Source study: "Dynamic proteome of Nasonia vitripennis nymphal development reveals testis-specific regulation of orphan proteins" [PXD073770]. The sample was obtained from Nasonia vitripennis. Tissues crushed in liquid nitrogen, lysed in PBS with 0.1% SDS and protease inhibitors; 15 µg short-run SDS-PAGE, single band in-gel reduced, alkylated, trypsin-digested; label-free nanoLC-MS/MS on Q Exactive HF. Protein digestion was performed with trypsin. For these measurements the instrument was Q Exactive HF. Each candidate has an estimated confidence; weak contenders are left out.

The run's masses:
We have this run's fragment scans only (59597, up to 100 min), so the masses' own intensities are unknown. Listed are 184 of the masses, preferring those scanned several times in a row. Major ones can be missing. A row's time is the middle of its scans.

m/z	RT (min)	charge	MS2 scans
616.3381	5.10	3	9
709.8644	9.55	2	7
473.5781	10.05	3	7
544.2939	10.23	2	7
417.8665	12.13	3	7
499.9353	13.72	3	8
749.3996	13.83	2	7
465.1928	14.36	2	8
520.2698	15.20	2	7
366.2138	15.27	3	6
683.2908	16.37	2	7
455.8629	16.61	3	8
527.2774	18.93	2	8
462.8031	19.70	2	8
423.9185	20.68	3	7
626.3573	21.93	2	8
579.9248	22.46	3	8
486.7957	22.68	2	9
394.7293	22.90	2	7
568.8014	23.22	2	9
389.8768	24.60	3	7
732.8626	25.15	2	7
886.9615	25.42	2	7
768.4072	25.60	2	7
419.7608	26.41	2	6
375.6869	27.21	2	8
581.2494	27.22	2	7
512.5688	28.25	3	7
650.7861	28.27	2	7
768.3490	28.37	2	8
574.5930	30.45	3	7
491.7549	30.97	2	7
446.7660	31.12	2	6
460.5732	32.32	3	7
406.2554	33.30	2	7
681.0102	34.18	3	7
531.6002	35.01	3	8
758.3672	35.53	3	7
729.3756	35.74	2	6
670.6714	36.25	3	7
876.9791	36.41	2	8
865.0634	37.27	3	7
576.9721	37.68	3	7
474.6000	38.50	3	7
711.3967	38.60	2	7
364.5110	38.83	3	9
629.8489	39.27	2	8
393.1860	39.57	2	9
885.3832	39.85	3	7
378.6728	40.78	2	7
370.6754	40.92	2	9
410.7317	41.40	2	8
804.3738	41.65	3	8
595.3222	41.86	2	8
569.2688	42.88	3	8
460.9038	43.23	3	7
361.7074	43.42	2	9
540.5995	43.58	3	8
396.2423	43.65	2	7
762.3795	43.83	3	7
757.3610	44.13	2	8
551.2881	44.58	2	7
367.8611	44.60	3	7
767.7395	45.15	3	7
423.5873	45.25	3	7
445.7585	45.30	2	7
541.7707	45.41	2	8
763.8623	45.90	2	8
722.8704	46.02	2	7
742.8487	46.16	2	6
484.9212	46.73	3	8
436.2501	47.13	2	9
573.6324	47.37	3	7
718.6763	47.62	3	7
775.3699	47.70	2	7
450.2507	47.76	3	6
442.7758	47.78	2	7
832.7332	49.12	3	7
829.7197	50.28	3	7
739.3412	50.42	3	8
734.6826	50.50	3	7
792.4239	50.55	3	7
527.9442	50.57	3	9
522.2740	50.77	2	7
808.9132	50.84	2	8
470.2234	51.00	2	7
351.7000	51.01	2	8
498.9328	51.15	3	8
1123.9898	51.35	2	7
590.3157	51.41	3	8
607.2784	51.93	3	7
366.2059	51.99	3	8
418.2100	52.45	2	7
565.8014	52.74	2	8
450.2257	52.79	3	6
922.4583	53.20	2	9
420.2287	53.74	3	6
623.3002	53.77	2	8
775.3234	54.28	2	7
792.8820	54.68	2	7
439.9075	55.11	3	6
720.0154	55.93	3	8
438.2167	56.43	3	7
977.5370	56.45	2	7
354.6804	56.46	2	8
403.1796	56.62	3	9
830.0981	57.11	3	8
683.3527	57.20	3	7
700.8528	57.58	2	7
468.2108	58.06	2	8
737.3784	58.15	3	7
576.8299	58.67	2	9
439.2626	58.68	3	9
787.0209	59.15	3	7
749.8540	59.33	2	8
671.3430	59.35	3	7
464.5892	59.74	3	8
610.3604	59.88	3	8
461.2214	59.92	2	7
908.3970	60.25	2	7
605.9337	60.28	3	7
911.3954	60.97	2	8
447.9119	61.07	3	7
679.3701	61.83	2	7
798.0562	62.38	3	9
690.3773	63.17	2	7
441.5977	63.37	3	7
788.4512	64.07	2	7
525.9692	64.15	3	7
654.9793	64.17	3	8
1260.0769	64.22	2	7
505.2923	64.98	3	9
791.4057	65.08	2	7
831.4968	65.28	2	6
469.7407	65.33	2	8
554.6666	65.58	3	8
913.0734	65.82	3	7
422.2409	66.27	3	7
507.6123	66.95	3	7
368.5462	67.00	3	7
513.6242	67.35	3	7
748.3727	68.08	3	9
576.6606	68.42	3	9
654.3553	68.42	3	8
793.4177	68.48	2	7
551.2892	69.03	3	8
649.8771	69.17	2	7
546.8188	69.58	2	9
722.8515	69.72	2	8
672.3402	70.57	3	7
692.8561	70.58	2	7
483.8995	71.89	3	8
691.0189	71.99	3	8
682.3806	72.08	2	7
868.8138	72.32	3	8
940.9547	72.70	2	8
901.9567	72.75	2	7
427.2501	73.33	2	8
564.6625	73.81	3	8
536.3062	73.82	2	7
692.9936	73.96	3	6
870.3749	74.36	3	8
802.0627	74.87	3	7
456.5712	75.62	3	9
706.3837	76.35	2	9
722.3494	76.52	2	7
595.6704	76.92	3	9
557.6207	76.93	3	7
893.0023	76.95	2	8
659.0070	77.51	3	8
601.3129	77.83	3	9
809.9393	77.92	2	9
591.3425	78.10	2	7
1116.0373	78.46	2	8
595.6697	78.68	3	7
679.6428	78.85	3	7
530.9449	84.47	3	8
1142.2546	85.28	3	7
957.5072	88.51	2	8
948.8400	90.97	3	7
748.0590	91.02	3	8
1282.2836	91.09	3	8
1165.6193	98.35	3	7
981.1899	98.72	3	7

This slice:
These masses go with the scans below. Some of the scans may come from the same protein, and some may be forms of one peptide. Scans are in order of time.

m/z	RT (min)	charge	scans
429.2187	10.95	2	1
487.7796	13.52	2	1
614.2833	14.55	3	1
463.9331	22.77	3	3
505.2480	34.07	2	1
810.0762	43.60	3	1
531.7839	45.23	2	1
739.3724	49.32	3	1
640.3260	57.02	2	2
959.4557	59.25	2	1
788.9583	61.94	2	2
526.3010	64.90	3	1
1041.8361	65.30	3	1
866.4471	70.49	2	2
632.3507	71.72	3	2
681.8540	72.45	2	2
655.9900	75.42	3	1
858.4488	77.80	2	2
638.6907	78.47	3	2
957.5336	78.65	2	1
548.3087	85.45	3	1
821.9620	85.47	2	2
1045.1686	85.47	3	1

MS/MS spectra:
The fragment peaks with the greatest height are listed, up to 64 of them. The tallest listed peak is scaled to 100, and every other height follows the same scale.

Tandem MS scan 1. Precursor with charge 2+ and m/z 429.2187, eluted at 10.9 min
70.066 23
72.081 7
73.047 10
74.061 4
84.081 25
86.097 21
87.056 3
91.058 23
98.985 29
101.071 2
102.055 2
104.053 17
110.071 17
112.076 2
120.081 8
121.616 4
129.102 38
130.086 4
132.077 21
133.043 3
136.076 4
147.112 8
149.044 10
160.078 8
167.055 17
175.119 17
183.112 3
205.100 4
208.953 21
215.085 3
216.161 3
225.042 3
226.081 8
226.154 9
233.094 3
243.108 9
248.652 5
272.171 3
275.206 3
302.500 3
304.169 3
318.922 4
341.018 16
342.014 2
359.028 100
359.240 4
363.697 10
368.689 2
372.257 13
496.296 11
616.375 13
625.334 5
Identified fragments: {"175.119": "y1+", "359.240": "y3+", "496.296": "y4+", "248.652": "y4++", "625.334": "y5+", "363.697": "y6++", "233.094": "b2+", "304.169": "y5-H2O++", "215.085": "b2-H2O+", "205.100": "a2+", "74.061": "imm T", "86.097": "imm L/I", "102.055": "imm E", "104.053": "imm M", "110.071": "imm H"}
Call: MTEHAIR
Match probability: 75%

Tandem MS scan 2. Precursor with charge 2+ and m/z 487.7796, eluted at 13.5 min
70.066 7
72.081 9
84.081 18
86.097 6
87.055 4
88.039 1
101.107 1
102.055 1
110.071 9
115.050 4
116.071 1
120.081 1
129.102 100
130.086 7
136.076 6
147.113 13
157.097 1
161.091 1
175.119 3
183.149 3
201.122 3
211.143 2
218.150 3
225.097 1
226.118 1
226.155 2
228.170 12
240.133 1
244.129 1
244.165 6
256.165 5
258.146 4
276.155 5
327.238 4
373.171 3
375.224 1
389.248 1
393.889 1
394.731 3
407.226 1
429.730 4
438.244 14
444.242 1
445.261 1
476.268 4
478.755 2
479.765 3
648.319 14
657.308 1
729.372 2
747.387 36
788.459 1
Identified fragments: {"147.113": "y1+", "276.155": "y2+", "375.224": "y3+", "476.268": "y4+", "648.319": "y6+", "747.387": "y7+", "438.244": "y8++", "228.170": "b2+", "327.238": "b3+", "129.102": "y1-H2O+", "130.086": "y1-NH3+", "258.146": "y2-H2O+", "729.372": "y7-H2O+", "429.730": "y8-NH3++", "211.143": "b2-NH3+", "373.171": "internal VGDT", "72.081": "imm V", "84.081": "imm K-NH3", "88.039": "imm D", "101.107": "imm K", "102.055": "imm E"}
Call: VKVGDTVEK
Match probability: 99%

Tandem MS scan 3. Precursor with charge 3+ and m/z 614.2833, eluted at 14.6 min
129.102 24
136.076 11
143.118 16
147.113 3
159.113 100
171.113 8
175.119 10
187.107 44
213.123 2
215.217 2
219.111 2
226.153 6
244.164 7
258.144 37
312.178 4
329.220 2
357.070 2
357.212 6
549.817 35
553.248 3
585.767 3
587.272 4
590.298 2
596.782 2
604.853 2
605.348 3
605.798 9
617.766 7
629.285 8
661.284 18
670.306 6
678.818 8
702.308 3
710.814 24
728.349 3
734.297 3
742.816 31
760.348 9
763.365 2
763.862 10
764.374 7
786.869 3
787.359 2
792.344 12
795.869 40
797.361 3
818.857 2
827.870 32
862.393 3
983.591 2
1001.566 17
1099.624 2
Identified fragments: {"175.119": "y1+", "312.178": "y2+", "587.272": "y4+", "734.297": "y5+", "862.393": "y6+", "553.248": "y8++", "617.766": "y9++", "661.284": "y10++", "742.816": "y11++", "792.344": "y12++", "827.870": "y13++", "187.107": "b2+", "258.144": "b3+", "357.212": "b4+", "670.306": "y5-CH4SO+", "585.767": "y9-CH4SO++", "629.285": "y10-CH4SO++", "710.814": "y11-CH4SO++", "760.348": "y12-CH4SO++", "795.869": "y13-CH4SO++", "818.857": "y13-H2O++", "159.113": "a2+", "329.220": "a4+", "143.118": "internal VA-CO", "171.113": "internal VA", "136.076": "imm Y"}
Call: SVAVYSEQDKM[Oxidation]QM[Oxidation]HR
Match probability: 99%

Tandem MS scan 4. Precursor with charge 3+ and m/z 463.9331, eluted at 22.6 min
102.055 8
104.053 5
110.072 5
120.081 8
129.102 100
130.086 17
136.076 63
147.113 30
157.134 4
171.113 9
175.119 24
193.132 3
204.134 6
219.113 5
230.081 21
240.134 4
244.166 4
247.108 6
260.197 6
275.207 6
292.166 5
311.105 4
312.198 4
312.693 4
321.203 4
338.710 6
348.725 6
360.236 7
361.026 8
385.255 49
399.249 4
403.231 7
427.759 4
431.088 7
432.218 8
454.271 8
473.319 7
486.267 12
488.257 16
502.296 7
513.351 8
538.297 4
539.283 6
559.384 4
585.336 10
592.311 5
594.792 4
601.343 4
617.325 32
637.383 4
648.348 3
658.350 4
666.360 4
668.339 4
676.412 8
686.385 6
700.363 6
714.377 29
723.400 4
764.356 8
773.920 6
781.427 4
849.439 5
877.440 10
Identified fragments: {"175.119": "y1+", "385.255": "y3+", "193.132": "y3++", "513.351": "y4+", "676.412": "y5+", "338.710": "y5++", "403.231": "y6++", "486.267": "b4+", "585.336": "b5+", "714.377": "b6+", "877.440": "b7+", "686.385": "a6+", "102.055": "imm E", "136.076": "imm Y"}
Call: VRTEVEYKPIR
Match probability: 99%

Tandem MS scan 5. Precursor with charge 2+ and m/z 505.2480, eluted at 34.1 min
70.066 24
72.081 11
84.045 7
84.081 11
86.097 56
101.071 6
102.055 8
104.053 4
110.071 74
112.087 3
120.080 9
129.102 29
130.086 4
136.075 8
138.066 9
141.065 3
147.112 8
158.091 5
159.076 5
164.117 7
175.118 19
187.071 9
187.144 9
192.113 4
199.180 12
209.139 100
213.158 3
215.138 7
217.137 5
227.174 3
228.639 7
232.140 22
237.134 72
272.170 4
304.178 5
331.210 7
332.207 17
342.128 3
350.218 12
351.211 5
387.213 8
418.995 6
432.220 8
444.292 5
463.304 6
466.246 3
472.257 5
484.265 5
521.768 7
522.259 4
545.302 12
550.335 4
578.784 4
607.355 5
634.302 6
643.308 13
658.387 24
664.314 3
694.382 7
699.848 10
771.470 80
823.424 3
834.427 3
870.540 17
Identified fragments: {"175.118": "y1+", "232.140": "y2+", "331.210": "y3+", "444.292": "y4+", "607.355": "y5+", "304.178": "y5++", "694.382": "y6+", "823.424": "y7+", "187.071": "b2+", "158.091": "y1-NH3+", "159.076": "a2+", "72.081": "imm V", "84.045": "imm E-H2O", "86.097": "imm L/I", "102.055": "imm E", "112.087": "imm R-NH3", "136.075": "imm Y"}
Call: ADESYIVGR
Match probability: 90%

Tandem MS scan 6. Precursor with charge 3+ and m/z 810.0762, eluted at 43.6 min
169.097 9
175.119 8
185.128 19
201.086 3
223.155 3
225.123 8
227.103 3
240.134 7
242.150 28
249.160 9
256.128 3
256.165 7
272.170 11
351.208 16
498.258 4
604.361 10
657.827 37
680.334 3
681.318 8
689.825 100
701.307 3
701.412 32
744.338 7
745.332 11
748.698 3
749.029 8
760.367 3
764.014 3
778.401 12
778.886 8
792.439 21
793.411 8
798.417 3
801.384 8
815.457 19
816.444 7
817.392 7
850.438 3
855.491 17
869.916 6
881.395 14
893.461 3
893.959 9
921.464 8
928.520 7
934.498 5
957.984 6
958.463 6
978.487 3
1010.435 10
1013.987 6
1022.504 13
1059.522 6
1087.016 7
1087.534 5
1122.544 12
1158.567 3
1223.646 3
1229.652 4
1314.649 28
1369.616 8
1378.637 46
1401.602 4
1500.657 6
Identified fragments: {"175.119": "y1+", "604.361": "y5+", "701.412": "y6+", "351.208": "y6++", "815.457": "y7+", "928.520": "y8+", "1229.652": "y11+", "792.439": "y14++", "893.461": "y16++", "957.984": "y17++", "1022.504": "y18++", "1087.016": "y19++", "1122.544": "y20++", "748.698": "y20+++", "185.128": "b2+", "256.165": "b3+", "1401.602": "b13+", "701.307": "b13++", "1500.657": "b14+", "798.417": "y7-NH3+", "1013.987": "y18-NH3++", "749.029": "y20+++ isotope"}
Call: LAAEEESDPEKSDVINPPKGFR
Match probability: 90%
Apparently also in the isolation window: LQPSALEHYATSM[Oxidation]R, 2+, precursor 810.40. Ions: b2+ 242.150, y6+ 744.338, y7+ 881.395, y8+ 1010.435, y12+ 1378.637

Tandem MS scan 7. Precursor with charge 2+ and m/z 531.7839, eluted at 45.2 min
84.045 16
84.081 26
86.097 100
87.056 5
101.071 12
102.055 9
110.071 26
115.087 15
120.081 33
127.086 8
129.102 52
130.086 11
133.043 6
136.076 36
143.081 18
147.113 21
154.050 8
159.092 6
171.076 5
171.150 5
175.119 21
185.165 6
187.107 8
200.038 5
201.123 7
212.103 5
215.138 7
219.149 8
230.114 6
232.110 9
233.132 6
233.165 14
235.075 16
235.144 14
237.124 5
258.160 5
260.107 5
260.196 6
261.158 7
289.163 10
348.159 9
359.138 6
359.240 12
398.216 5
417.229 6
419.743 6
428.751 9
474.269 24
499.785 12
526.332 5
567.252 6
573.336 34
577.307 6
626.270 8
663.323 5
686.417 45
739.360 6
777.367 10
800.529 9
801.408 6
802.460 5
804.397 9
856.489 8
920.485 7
Identified fragments: {"175.119": "y1+", "359.240": "y3+", "474.269": "y4+", "573.336": "y5+", "686.417": "y6+", "417.229": "y7++", "920.485": "y8+", "143.081": "b2+", "230.114": "b3+", "856.489": "y8-CH4SO+", "212.103": "b3-H2O+", "359.138": "b4-H2O+", "115.087": "a2+", "499.785": "prec-CH4SO++", "348.159": "internal SM[Oxidation]L", "86.097": "imm L/I"}
Call: AASM[Oxidation]LVDAIR
Match probability: 99%

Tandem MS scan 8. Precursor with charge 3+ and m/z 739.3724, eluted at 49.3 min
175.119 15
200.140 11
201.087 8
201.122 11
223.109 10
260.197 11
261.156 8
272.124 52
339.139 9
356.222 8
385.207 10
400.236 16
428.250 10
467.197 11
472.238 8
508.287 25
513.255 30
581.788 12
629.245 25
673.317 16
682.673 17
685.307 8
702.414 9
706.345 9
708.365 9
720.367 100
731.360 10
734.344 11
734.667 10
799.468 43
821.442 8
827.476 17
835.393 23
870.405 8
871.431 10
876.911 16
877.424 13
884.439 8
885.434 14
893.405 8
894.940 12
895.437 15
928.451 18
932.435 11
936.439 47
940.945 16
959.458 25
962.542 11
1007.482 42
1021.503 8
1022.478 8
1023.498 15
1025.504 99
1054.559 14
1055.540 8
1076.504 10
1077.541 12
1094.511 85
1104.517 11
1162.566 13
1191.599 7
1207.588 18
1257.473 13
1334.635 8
Identified fragments: {"175.119": "y1+", "708.365": "y6+", "871.431": "y7+", "928.451": "y8+", "1025.504": "y9+", "513.255": "y9++", "1162.566": "y10+", "581.788": "y10++", "731.360": "y13++", "894.940": "y16++", "959.458": "y17++", "1023.498": "y18++", "682.673": "y18+++", "428.250": "b4+", "1054.559": "b10+", "1191.599": "b11+", "1021.503": "b19++", "1007.482": "y9-H2O+", "895.437": "y16++ isotope"}
Call: VAKENNVDAIHPGYGFLSER
Match probability: 99%
Apparently also in the isolation window: AAELSATDPDYGIR, 2+, precursor 739.86. Ions: b3+ 272.124, b4+ 385.207, b5+ 472.238, y4+ 508.287, y6+ 720.367, y7+ 835.393, y8+ 936.439, y10+ 1094.511, y11+ 1207.588

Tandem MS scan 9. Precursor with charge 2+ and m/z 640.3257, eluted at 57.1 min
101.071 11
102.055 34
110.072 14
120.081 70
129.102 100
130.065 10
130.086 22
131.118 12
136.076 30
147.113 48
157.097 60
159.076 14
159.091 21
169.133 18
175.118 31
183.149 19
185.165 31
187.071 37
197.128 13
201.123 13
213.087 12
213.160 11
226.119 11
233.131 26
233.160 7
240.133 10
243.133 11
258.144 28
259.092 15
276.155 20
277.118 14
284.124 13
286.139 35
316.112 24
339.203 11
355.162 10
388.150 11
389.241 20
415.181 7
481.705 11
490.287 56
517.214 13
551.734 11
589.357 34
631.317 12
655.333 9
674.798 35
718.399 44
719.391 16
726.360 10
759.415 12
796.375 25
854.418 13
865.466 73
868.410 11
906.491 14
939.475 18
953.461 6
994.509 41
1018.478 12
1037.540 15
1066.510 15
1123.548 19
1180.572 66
Identified fragments: {"147.113": "y1+", "276.155": "y2+", "389.241": "y3+", "490.287": "y4+", "589.357": "y5+", "718.399": "y6+", "865.466": "y7+", "994.509": "y8+", "1123.548": "y9+", "1180.572": "y10+", "157.097": "b2+", "286.139": "b3+", "415.181": "b4+", "130.086": "y1-NH3+", "129.102": "a2+", "258.144": "a3+", "631.317": "prec-H2O++", "159.076": "internal GE-CO", "187.071": "internal GE", "201.123": "internal VT", "243.133": "internal IE", "259.092": "internal EE", "277.118": "internal EF", "316.112": "internal GEE", "102.055": "imm E", "120.081": "imm F"}
Call: VGEEFEVTIEK
Match probability: 99%

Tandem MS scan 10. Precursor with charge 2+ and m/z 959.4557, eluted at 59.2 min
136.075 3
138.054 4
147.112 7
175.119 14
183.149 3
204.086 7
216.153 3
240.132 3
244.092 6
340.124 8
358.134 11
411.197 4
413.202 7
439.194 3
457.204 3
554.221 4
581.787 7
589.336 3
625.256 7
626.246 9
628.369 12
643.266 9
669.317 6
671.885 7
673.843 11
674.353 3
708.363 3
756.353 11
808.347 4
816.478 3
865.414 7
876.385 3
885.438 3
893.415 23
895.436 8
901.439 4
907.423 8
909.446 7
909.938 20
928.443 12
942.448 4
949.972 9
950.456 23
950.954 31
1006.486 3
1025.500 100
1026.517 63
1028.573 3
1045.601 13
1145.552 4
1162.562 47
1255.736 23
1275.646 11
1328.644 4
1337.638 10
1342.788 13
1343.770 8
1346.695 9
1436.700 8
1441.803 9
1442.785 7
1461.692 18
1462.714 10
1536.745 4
Compared with scan 8, the neutral mass is about 298.20 Da lighter. Shared peaks include scan 8's y1+, y6+, y8+, y9+, y10+ and y10++. Shifted by that mass: scan 8's b10+ to 756.353 (b7+ here), b11+ to 893.415 (b8+ here).
Identified fragments: {"175.119": "y1+", "708.363": "y6+", "928.443": "y8+", "1025.500": "y9+", "1162.562": "y10+", "581.787": "y10++", "1275.646": "y11+", "1346.695": "y12+", "673.843": "y12++", "1461.692": "y13+", "244.092": "b2+", "358.134": "b3+", "457.204": "b4+", "643.266": "b6+", "756.353": "b7+", "893.415": "b8+", "1145.552": "y10-NH3+", "340.124": "b3-H2O+", "439.194": "b4-H2O+", "554.221": "b5-H2O+", "625.256": "b6-H2O+", "626.246": "b6-NH3+", "876.385": "b8-NH3+", "865.414": "a8+", "950.456": "prec-H2O++", "950.954": "prec-NH3++", "136.075": "imm Y"}
Call: ENNVDAIHPGYGFLSER
Match probability: 99%

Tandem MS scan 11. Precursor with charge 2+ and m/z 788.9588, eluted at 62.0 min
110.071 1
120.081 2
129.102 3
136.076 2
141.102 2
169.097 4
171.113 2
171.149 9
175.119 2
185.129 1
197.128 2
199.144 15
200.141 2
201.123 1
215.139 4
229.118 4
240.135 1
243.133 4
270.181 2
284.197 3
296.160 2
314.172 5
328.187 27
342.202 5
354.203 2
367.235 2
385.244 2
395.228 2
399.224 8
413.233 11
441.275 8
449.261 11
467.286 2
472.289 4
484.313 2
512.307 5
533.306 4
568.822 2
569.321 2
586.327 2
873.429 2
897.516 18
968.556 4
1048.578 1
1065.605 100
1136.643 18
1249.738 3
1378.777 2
Identified fragments: {"175.119": "y1+", "472.289": "y4+", "586.327": "y5+", "897.516": "y8+", "449.261": "y8++", "968.556": "y9+", "1065.605": "y10+", "533.306": "y10++", "1136.643": "y11+", "568.822": "y11++", "1249.738": "y12+", "1378.777": "y13+", "199.144": "b2+", "328.187": "b3+", "441.275": "b4+", "512.307": "b5+", "1048.578": "y10-NH3+", "171.149": "a2+", "484.313": "a5+", "141.102": "internal AP-CO", "169.097": "internal AP", "185.129": "internal IA", "197.128": "internal TL-H2O", "201.123": "internal TV", "215.139": "internal TL", "229.118": "internal VE", "240.135": "internal APA", "243.133": "internal EI", "296.160": "internal EIA-H2O", "314.172": "internal EIA", "342.202": "internal VEI", "569.321": "y11++ isotope"}
Call: VVEIAPAPTLNPTVR
Match probability: 99%

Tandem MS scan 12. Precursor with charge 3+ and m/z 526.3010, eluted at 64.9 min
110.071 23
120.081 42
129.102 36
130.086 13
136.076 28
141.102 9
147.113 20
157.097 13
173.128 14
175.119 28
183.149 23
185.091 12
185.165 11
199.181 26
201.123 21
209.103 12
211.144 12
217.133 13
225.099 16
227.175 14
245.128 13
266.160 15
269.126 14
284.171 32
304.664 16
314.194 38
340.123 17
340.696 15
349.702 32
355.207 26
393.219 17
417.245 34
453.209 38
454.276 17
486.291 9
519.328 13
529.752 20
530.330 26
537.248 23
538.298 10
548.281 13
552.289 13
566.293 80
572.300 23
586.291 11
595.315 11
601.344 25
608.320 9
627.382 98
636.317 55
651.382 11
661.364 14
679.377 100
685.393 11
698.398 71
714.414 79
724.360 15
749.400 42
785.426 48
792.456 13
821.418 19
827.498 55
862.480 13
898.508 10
Identified fragments: {"147.113": "y1+", "284.171": "y2+", "355.207": "y3+", "454.276": "y4+", "601.344": "y5+", "698.398": "y6+", "349.702": "y6++", "785.426": "y7+", "393.219": "y7++", "898.508": "y8+", "225.099": "b2+", "340.123": "b3+", "453.209": "b4+", "566.293": "b5+", "679.377": "b6+", "792.456": "b7+", "129.102": "y1-H2O+", "130.086": "y1-NH3+", "266.160": "y2-H2O+", "548.281": "b5-H2O+", "661.364": "b6-H2O+", "538.298": "a5+", "651.382": "a6+", "157.097": "internal SP-CO", "173.128": "internal IS-CO", "185.091": "internal SP", "199.181": "internal LL-CO", "201.123": "internal IS", "209.103": "internal AH", "217.133": "internal PF-CO", "227.175": "internal LL", "245.128": "internal PF", "552.289": "internal PFVAH", "110.071": "imm H", "120.081": "imm F"}
Call: SHDLLLISPFVAHK
Match probability: 99%

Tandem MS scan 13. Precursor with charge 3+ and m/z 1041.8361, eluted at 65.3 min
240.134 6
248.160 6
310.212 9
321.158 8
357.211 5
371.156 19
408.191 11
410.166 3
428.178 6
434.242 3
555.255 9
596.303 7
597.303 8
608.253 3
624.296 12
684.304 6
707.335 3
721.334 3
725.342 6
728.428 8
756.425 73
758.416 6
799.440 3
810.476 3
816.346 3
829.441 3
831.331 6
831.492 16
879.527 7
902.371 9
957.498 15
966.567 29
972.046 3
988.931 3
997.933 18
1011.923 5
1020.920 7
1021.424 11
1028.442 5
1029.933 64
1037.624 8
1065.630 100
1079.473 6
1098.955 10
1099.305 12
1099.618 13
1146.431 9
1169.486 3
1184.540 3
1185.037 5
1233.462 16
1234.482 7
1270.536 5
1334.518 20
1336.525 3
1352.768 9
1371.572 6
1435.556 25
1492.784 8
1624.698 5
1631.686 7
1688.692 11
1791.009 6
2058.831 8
Identified fragments: {"248.160": "y2+", "408.191": "y3+", "555.255": "y4+", "684.304": "y5+", "831.331": "y6+", "902.371": "y7+", "1146.431": "y9+", "1233.462": "y10+", "1334.518": "y11+", "1435.556": "y12+", "1631.686": "y14+", "816.346": "y14++", "1688.692": "y15+", "2058.831": "y19+", "1029.933": "y19++", "1079.473": "y20++", "1184.540": "y22++", "756.425": "b8+", "966.567": "b10+", "1065.630": "b11+", "1492.784": "b16+", "1371.572": "y12-CH4SO+", "997.933": "y19-CH4SO++", "1020.920": "y19-H2O++", "1021.424": "y19-NH3++", "728.428": "a8+", "1037.624": "a11+", "310.212": "internal VPI", "371.156": "internal PGTD", "428.178": "internal PGTDG", "1185.037": "y22++ isotope"}
Call: KAAIESGVPIVPGTDGPVTTSDEAM[Oxidation]EFC[Carbamidomethyl]TK
Match probability: 99%

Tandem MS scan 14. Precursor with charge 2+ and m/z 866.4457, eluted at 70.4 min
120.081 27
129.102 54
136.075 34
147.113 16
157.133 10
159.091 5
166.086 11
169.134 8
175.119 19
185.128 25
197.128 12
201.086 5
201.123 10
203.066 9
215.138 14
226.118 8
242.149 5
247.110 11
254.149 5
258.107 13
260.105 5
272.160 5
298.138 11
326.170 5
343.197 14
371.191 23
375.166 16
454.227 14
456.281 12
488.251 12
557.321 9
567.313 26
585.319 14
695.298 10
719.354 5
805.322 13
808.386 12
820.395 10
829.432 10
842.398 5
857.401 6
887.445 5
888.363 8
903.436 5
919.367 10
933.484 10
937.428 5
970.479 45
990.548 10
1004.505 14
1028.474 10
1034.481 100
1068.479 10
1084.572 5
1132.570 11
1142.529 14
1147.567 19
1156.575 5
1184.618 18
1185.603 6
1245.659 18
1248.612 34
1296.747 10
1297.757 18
Identified fragments: {"147.113": "y1+", "695.298": "y6+", "808.386": "y7+", "937.428": "y8+", "1034.481": "y9+", "1147.567": "y10+", "1248.612": "y11+", "185.128": "b2+", "371.191": "b4+", "585.319": "b6+", "129.102": "y1-H2O+", "970.479": "y9-CH4SO+", "1184.618": "y11-CH4SO+", "567.313": "b6-H2O+", "157.133": "a2+", "343.197": "a4+", "254.149": "internal GIT-H2O", "258.107": "internal AEG", "272.160": "internal GIT"}
Call: IAEGITLPELGM[Oxidation]TQDK
Match probability: 99%

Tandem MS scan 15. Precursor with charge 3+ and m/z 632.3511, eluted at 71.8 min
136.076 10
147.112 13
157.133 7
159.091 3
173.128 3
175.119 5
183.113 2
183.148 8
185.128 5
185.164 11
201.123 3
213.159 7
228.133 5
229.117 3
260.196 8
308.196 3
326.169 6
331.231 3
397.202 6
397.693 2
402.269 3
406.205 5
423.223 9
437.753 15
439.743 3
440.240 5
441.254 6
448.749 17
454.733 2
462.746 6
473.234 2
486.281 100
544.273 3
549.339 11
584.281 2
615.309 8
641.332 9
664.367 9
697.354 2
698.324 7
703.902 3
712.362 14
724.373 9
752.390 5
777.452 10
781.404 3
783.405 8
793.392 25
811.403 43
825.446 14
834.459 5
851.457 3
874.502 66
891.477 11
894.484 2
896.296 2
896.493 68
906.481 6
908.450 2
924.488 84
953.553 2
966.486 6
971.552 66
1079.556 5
Identified fragments: {"147.112": "y1+", "260.196": "y2+", "331.231": "y3+", "402.269": "y4+", "549.339": "y5+", "664.367": "y6+", "777.452": "y7+", "874.502": "y8+", "437.753": "y8++", "971.552": "y9+", "486.281": "y9++", "834.459": "y16++", "891.477": "y17++", "228.133": "b2+", "441.254": "b4+", "724.373": "b7+", "811.403": "b8+", "406.205": "b8++", "924.488": "b9+", "462.746": "b9++", "825.446": "y16-H2O++", "793.392": "b8-H2O+", "397.202": "b8-H2O++", "397.693": "b8-NH3++", "906.481": "b9-H2O+", "783.405": "a8+", "896.493": "a9+", "157.133": "internal AL-CO", "173.128": "internal SL-CO", "183.113": "internal SL-H2O", "185.128": "internal AL", "201.123": "internal SL", "229.117": "internal LD", "308.196": "internal LPP", "326.169": "internal PLD", "423.223": "internal PPLD", "473.234": "internal PLDF", "544.273": "internal PLDFA", "615.309": "internal PLDFAA"}
Call: INGRPGESLPPLDFAALK
Match probability: 99%

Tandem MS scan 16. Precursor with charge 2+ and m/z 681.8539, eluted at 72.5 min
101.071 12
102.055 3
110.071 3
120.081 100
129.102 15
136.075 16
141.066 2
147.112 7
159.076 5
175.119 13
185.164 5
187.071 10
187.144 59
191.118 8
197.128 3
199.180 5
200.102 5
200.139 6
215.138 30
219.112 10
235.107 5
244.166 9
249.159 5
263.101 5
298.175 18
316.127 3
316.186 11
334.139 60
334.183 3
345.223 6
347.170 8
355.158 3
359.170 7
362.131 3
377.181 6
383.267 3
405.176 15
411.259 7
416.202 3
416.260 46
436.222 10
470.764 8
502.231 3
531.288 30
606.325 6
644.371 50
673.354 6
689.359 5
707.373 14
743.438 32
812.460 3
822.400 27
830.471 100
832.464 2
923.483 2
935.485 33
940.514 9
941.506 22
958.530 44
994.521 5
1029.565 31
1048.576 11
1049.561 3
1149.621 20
Identified fragments: {"175.119": "y1+", "345.223": "y3+", "416.260": "y4+", "531.288": "y5+", "644.371": "y6+", "743.438": "y7+", "830.471": "y8+", "958.530": "y9+", "1029.565": "y10+", "187.071": "b2+", "334.139": "b3+", "405.176": "b4+", "812.460": "y8-H2O+", "940.514": "y9-H2O+", "941.506": "y9-NH3+", "470.764": "y9-H2O++", "316.127": "b3-H2O+", "159.076": "a2+", "377.181": "a4+", "191.118": "internal FA-CO", "200.102": "internal AQ", "219.112": "internal FA", "235.107": "internal DF-CO", "263.101": "internal DF", "347.170": "internal FAQ", "101.071": "imm Q", "120.081": "imm F"}
Call: ADFAQSVIDAGIR
Match probability: 99%
Apparently also in the isolation window: TLTIIDTGIGMTK, 2+, precursor 682.38. Ions: y1+ 147.112, b2+ 215.138, b3+ 316.186, y4+ 436.222, y6+ 606.325, y7+ 707.373, y8+ 822.400, y9+ 935.485, y11+ 1149.621

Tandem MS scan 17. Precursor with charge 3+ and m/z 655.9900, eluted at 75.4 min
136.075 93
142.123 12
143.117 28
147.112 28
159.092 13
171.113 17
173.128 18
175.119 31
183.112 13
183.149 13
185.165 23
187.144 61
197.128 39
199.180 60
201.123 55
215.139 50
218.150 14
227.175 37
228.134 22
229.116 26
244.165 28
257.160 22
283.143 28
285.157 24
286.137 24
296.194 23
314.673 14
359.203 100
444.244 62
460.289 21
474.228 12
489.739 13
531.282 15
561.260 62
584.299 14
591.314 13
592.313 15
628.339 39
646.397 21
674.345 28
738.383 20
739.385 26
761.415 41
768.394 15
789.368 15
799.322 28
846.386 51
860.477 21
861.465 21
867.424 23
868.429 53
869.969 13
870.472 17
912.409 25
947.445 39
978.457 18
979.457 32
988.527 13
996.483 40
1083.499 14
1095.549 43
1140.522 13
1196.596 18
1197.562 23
Identified fragments: {"175.119": "y1+", "359.203": "y3+", "474.228": "y4+", "561.260": "y5+", "674.345": "y6+", "789.368": "y7+", "846.386": "y8+", "947.445": "y9+", "1197.562": "y11+", "285.157": "b4+", "584.299": "b7+", "257.160": "a4+", "286.137": "internal GDI", "136.075": "imm Y"}
Call: AGGVVEAAISYTGDISDPSR with an M+1 precursor
Match probability: 99%

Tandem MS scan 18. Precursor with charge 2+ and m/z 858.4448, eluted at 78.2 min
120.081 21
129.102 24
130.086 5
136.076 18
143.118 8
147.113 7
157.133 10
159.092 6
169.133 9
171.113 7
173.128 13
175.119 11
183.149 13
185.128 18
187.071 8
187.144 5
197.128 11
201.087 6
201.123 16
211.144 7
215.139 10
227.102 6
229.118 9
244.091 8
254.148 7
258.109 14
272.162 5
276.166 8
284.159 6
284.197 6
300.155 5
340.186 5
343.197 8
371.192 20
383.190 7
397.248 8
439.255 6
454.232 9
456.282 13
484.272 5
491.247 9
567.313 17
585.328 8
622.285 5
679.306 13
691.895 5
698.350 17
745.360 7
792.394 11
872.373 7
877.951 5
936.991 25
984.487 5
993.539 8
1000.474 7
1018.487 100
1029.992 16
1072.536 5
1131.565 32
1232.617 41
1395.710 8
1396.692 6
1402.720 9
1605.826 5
Compared with scan 14, the neutral mass is about 16.00 Da lighter. Shared peaks include that scan's b2+, b4+, b6+ and y1+. Moved by the same mass: scan 14's y6+ to 679.306, y7+ to 792.394, y9+ to 1018.487, y10+ to 1131.565, y11+ to 1232.617.
Identified fragments: {"147.113": "y1+", "491.247": "y4+", "622.285": "y5+", "679.306": "y6+", "792.394": "y7+", "1018.487": "y9+", "1131.565": "y10+", "1232.617": "y11+", "1402.720": "y13+", "185.128": "b2+", "371.192": "b4+", "484.272": "b5+", "585.328": "b6+", "129.102": "y1-H2O+", "130.086": "y1-NH3+", "1000.474": "y9-H2O+", "567.313": "b6-H2O+", "157.133": "a2+", "343.197": "a4+", "456.282": "a5+", "143.118": "internal GI-CO", "171.113": "internal GI", "183.149": "internal LP-CO", "187.071": "internal EG", "187.144": "internal IT-CO", "197.128": "internal IT-H2O", "201.087": "internal AE", "211.144": "internal LP", "215.139": "internal IT", "227.102": "internal PE", "244.091": "internal QD", "254.148": "internal GIT-H2O", "258.109": "internal AEG", "272.162": "internal GIT", "300.155": "internal EGI", "340.186": "internal LPE"}
Call: IAEGITLPELGMTQDK
Match probability: 99%

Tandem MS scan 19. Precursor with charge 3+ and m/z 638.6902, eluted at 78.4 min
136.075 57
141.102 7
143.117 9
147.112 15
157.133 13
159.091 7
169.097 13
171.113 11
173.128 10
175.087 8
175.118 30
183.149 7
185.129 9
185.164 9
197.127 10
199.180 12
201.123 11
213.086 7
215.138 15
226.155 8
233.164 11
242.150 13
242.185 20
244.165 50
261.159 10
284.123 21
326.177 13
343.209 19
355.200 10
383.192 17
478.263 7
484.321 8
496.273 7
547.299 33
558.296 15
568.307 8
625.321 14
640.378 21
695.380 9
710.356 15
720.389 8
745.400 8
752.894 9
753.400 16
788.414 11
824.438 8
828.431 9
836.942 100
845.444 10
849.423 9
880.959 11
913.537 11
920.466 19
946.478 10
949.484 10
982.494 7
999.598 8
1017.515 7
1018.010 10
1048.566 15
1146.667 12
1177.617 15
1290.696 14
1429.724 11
Identified fragments: {"147.112": "y1+", "244.165": "y2+", "478.263": "y4+", "720.389": "y6+", "849.423": "y7+", "920.466": "y8+", "1048.566": "y9+", "1177.617": "y10+", "1290.696": "y11+", "695.380": "y12++", "752.894": "y13++", "788.414": "y14++", "836.942": "y15++", "558.296": "y15+++", "242.185": "b2+", "226.155": "y2-H2O+", "828.431": "y15-NH3++", "197.127": "b4-NH3++", "753.400": "b14-H2O++", "284.123": "internal PAD", "383.192": "internal PADV", "496.273": "internal PADVL", "625.321": "internal PADVLE"}
Call: LKPADVLEKAEELSFPK
Match probability: 99%

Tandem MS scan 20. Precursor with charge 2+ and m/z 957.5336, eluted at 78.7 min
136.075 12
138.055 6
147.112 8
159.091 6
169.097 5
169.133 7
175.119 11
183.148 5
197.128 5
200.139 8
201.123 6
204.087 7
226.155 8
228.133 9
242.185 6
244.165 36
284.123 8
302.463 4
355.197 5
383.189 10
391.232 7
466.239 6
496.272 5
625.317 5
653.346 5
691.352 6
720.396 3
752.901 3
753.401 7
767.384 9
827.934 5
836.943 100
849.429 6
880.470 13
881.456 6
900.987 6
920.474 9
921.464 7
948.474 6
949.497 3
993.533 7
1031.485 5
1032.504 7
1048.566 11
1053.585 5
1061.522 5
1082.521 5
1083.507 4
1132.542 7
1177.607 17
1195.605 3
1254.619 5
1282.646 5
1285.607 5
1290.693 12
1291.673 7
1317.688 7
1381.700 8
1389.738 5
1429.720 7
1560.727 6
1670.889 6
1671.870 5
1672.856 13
The same neutral mass as scan 19, at another charge and at about the same time. The peaks in common include scan 19's y6+, y7+, y8+, y9+, y10+, y11+, y13++ and y15++.
Identified fragments: {"147.112": "y1+", "244.165": "y2+", "391.232": "y3+", "720.396": "y6+", "849.429": "y7+", "920.474": "y8+", "1048.566": "y9+", "1177.607": "y10+", "1290.693": "y11+", "1389.738": "y12+", "752.901": "y13++", "1672.856": "y15+", "836.943": "y15++", "900.987": "y16++", "242.185": "b2+", "1670.889": "b15+", "226.155": "y2-H2O+", "827.934": "y15-H2O++", "653.346": "b12-H2O++", "753.401": "b14-H2O++", "169.097": "internal PA", "200.139": "internal KA", "201.123": "internal LS", "284.123": "internal PAD", "383.189": "internal PADV", "496.272": "internal PADVL", "625.317": "internal PADVLE"}
Call: LKPADVLEKAEELSFPK
Match probability: 99%

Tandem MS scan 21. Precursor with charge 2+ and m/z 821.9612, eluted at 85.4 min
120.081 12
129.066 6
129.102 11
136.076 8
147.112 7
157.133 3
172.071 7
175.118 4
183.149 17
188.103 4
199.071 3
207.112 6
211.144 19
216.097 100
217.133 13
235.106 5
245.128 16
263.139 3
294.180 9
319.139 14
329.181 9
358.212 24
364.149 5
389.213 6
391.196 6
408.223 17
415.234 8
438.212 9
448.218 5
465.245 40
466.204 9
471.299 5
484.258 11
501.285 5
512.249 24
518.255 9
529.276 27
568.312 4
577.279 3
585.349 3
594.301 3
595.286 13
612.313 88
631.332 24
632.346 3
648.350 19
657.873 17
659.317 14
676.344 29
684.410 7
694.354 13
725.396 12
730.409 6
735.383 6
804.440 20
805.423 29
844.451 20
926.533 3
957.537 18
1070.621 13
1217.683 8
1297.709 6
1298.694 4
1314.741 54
Identified fragments: {"147.112": "y1+", "389.213": "y3+", "518.255": "y4+", "730.409": "y6+", "844.451": "y7+", "957.537": "y8+", "1070.621": "y9+", "1217.683": "y10+", "1314.741": "y11+", "657.873": "y11++", "216.097": "b2+", "329.181": "b3+", "129.102": "y1-H2O+", "1297.709": "y11-NH3+", "199.071": "b2-NH3+", "408.223": "b4-H2O+", "188.103": "a2+", "358.212": "internal IPF", "471.299": "internal IPFL", "684.410": "internal PFLLNV", "120.081": "imm F"}
Call: TNIPFLLNVLENQK
Match probability: 99%

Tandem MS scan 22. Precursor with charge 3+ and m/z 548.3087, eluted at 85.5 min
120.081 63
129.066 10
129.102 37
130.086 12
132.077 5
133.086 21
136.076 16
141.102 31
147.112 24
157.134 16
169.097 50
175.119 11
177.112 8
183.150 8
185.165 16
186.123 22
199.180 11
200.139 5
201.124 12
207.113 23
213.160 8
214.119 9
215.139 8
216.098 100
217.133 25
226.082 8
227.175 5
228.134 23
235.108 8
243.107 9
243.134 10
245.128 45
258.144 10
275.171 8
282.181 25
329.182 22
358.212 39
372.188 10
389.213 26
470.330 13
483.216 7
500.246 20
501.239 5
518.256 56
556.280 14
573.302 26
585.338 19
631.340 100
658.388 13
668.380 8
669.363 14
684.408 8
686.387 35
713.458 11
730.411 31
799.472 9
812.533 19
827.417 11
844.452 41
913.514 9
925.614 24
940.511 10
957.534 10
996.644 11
The same neutral mass as scan 21, at another charge and at about the same time. The peaks in common include that scan's b2+, b3+, y1+, y3+, y4+, y6+, y7+ and y8+.
Identified fragments: {"147.112": "y1+", "275.171": "y2+", "389.213": "y3+", "518.256": "y4+", "631.340": "y5+", "730.411": "y6+", "844.452": "y7+", "957.534": "y8+", "216.098": "b2+", "329.182": "b3+", "573.302": "b5+", "686.387": "b6+", "799.472": "b7+", "913.514": "b8+", "129.102": "y1-H2O+", "130.086": "y1-NH3+", "258.144": "y2-NH3+", "372.188": "y3-NH3+", "500.246": "y4-H2O+", "827.417": "y7-NH3+", "940.511": "y8-NH3+", "556.280": "b5-NH3+", "668.380": "b6-H2O+", "669.363": "b6-NH3+", "658.388": "a6+", "185.165": "internal VL-CO", "186.123": "internal NV-CO", "199.180": "internal LL-CO", "200.139": "internal NI-CO", "213.160": "internal VL", "214.119": "internal NV", "215.139": "internal LE-CO", "217.133": "internal PF-CO", "227.175": "internal LL", "228.134": "internal NI", "243.107": "internal NQ", "243.134": "internal LE", "245.128": "internal PF", "358.212": "internal IPF", "585.338": "internal PFLLN", "684.408": "internal PFLLNV", "120.081": "imm F"}
Call: TNIPFLLNVLENQK
Match probability: 99%

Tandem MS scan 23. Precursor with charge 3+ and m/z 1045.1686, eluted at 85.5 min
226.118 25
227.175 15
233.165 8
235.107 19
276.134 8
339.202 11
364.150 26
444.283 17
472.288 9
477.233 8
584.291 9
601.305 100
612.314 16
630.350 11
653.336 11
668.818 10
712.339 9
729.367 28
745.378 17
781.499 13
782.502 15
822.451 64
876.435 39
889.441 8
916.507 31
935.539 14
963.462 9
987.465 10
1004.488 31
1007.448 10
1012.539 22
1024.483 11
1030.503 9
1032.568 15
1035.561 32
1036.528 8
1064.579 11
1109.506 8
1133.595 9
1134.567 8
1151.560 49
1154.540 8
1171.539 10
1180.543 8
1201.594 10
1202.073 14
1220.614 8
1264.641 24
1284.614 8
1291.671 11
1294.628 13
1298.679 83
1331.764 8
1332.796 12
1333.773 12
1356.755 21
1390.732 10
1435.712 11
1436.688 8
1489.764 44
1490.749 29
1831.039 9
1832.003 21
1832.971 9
Identified fragments: {"601.305": "y5+", "729.367": "y6+", "876.435": "y7+", "1004.488": "y8+", "1151.560": "y9+", "1264.641": "y10+", "1489.764": "y12+", "745.378": "y12++", "1024.483": "b9+", "1171.539": "b10+", "1284.614": "b11+", "712.339": "y6-NH3+", "987.465": "y8-NH3+", "1007.448": "b9-NH3+", "233.165": "a2+", "339.202": "internal PQL"}
Call: FLNGNVDTYFIDENPQLFQFQPSQNR with an M+2 precursor
Match probability: 85%
Runners-up: FLNGNVDTYFIDEN[Deamidated]PQLFQFQPSQNR with an M+1 precursor, 5%
A deamidated peptide is hard to tell from a heavier isotope of the unmodified one.

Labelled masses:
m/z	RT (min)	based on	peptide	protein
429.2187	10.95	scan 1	MTEHAIR (uncertain)	Pyruvate carboxylase (A0A7M7TEM9), if the peptide is right
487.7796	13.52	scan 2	VKVGDTVEK	Pyruvate carboxylase (A0A7M7TEM9)
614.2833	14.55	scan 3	SVAVYSEQDKM[Oxidation]QM[Oxidation]HR	Pyruvate carboxylase (A0A7M7TEM9)
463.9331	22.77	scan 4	VRTEVEYKPIR	Pyruvate carboxylase (A0A7M7TEM9)
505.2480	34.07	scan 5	ADESYIVGR	Pyruvate carboxylase (A0A7M7TEM9)
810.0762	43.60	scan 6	LAAEEESDPEKSDVINPPKGFR	Pyruvate carboxylase (A0A7M7TEM9)
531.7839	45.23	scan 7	AASM[Oxidation]LVDAIR	Pyruvate carboxylase (A0A7M7TEM9)
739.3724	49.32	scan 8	VAKENNVDAIHPGYGFLSER	Pyruvate carboxylase (A0A7M7TEM9)
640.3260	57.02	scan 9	VGEEFEVTIEK	Pyruvate carboxylase (A0A7M7TEM9)
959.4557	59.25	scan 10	ENNVDAIHPGYGFLSER	Pyruvate carboxylase (A0A7M7TEM9)
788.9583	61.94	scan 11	VVEIAPAPTLNPTVR	Pyruvate carboxylase (A0A7M7TEM9)
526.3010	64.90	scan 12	SHDLLLISPFVAHK	Pyruvate carboxylase (A0A7M7TEM9)
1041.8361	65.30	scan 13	KAAIESGVPIVPGTDGPVTTSDEAM[Oxidation]EFC[Carbamidomethyl]TK	Pyruvate carboxylase (A0A7M7TEM9)
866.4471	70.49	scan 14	IAEGITLPELGM[Oxidation]TQDK	Pyruvate carboxylase (A0A7M7TEM9)
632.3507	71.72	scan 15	INGRPGESLPPLDFAALK	Pyruvate carboxylase (A0A7M7TEM9)
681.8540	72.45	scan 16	ADFAQSVIDAGIR	Pyruvate carboxylase (A0A7M7TEM9)
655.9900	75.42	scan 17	AGGVVEAAISYTGDISDPSR with an M+1 precursor	Pyruvate carboxylase (A0A7M7TEM9)
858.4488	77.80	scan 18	IAEGITLPELGMTQDK	Pyruvate carboxylase (A0A7M7TEM9)
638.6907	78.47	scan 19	LKPADVLEKAEELSFPK	Pyruvate carboxylase (A0A7M7TEM9)
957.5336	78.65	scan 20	LKPADVLEKAEELSFPK	Pyruvate carboxylase (A0A7M7TEM9)
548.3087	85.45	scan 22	TNIPFLLNVLENQK	Pyruvate carboxylase (A0A7M7TEM9)
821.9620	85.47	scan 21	TNIPFLLNVLENQK	Pyruvate carboxylase (A0A7M7TEM9)
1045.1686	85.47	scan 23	FLNGNVDTYFIDENPQLFQFQPSQNR with an M+2 precursor	Pyruvate carboxylase (A0A7M7TEM9)

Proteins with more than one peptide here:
- Scans 2, 3, 4, 5, 6, 7, 8, 9, 10, 11, 12, 13, 14, 15, 16, 17, 18, 19, 20, 21, 22 and 23: 19 peptides of Pyruvate carboxylase (100115516, A0A7M7TEM9). These scans cover residues 28-38, 63-77, 80-88, 105-137, 157-186, 274-288, 351-366, 457-496, 539-560, 602-615, 714-733, 769-778, 944-960, 992-1009, 1061-1071 and 1143-1151 of its 1196 residues. Scan 1 may belong here too.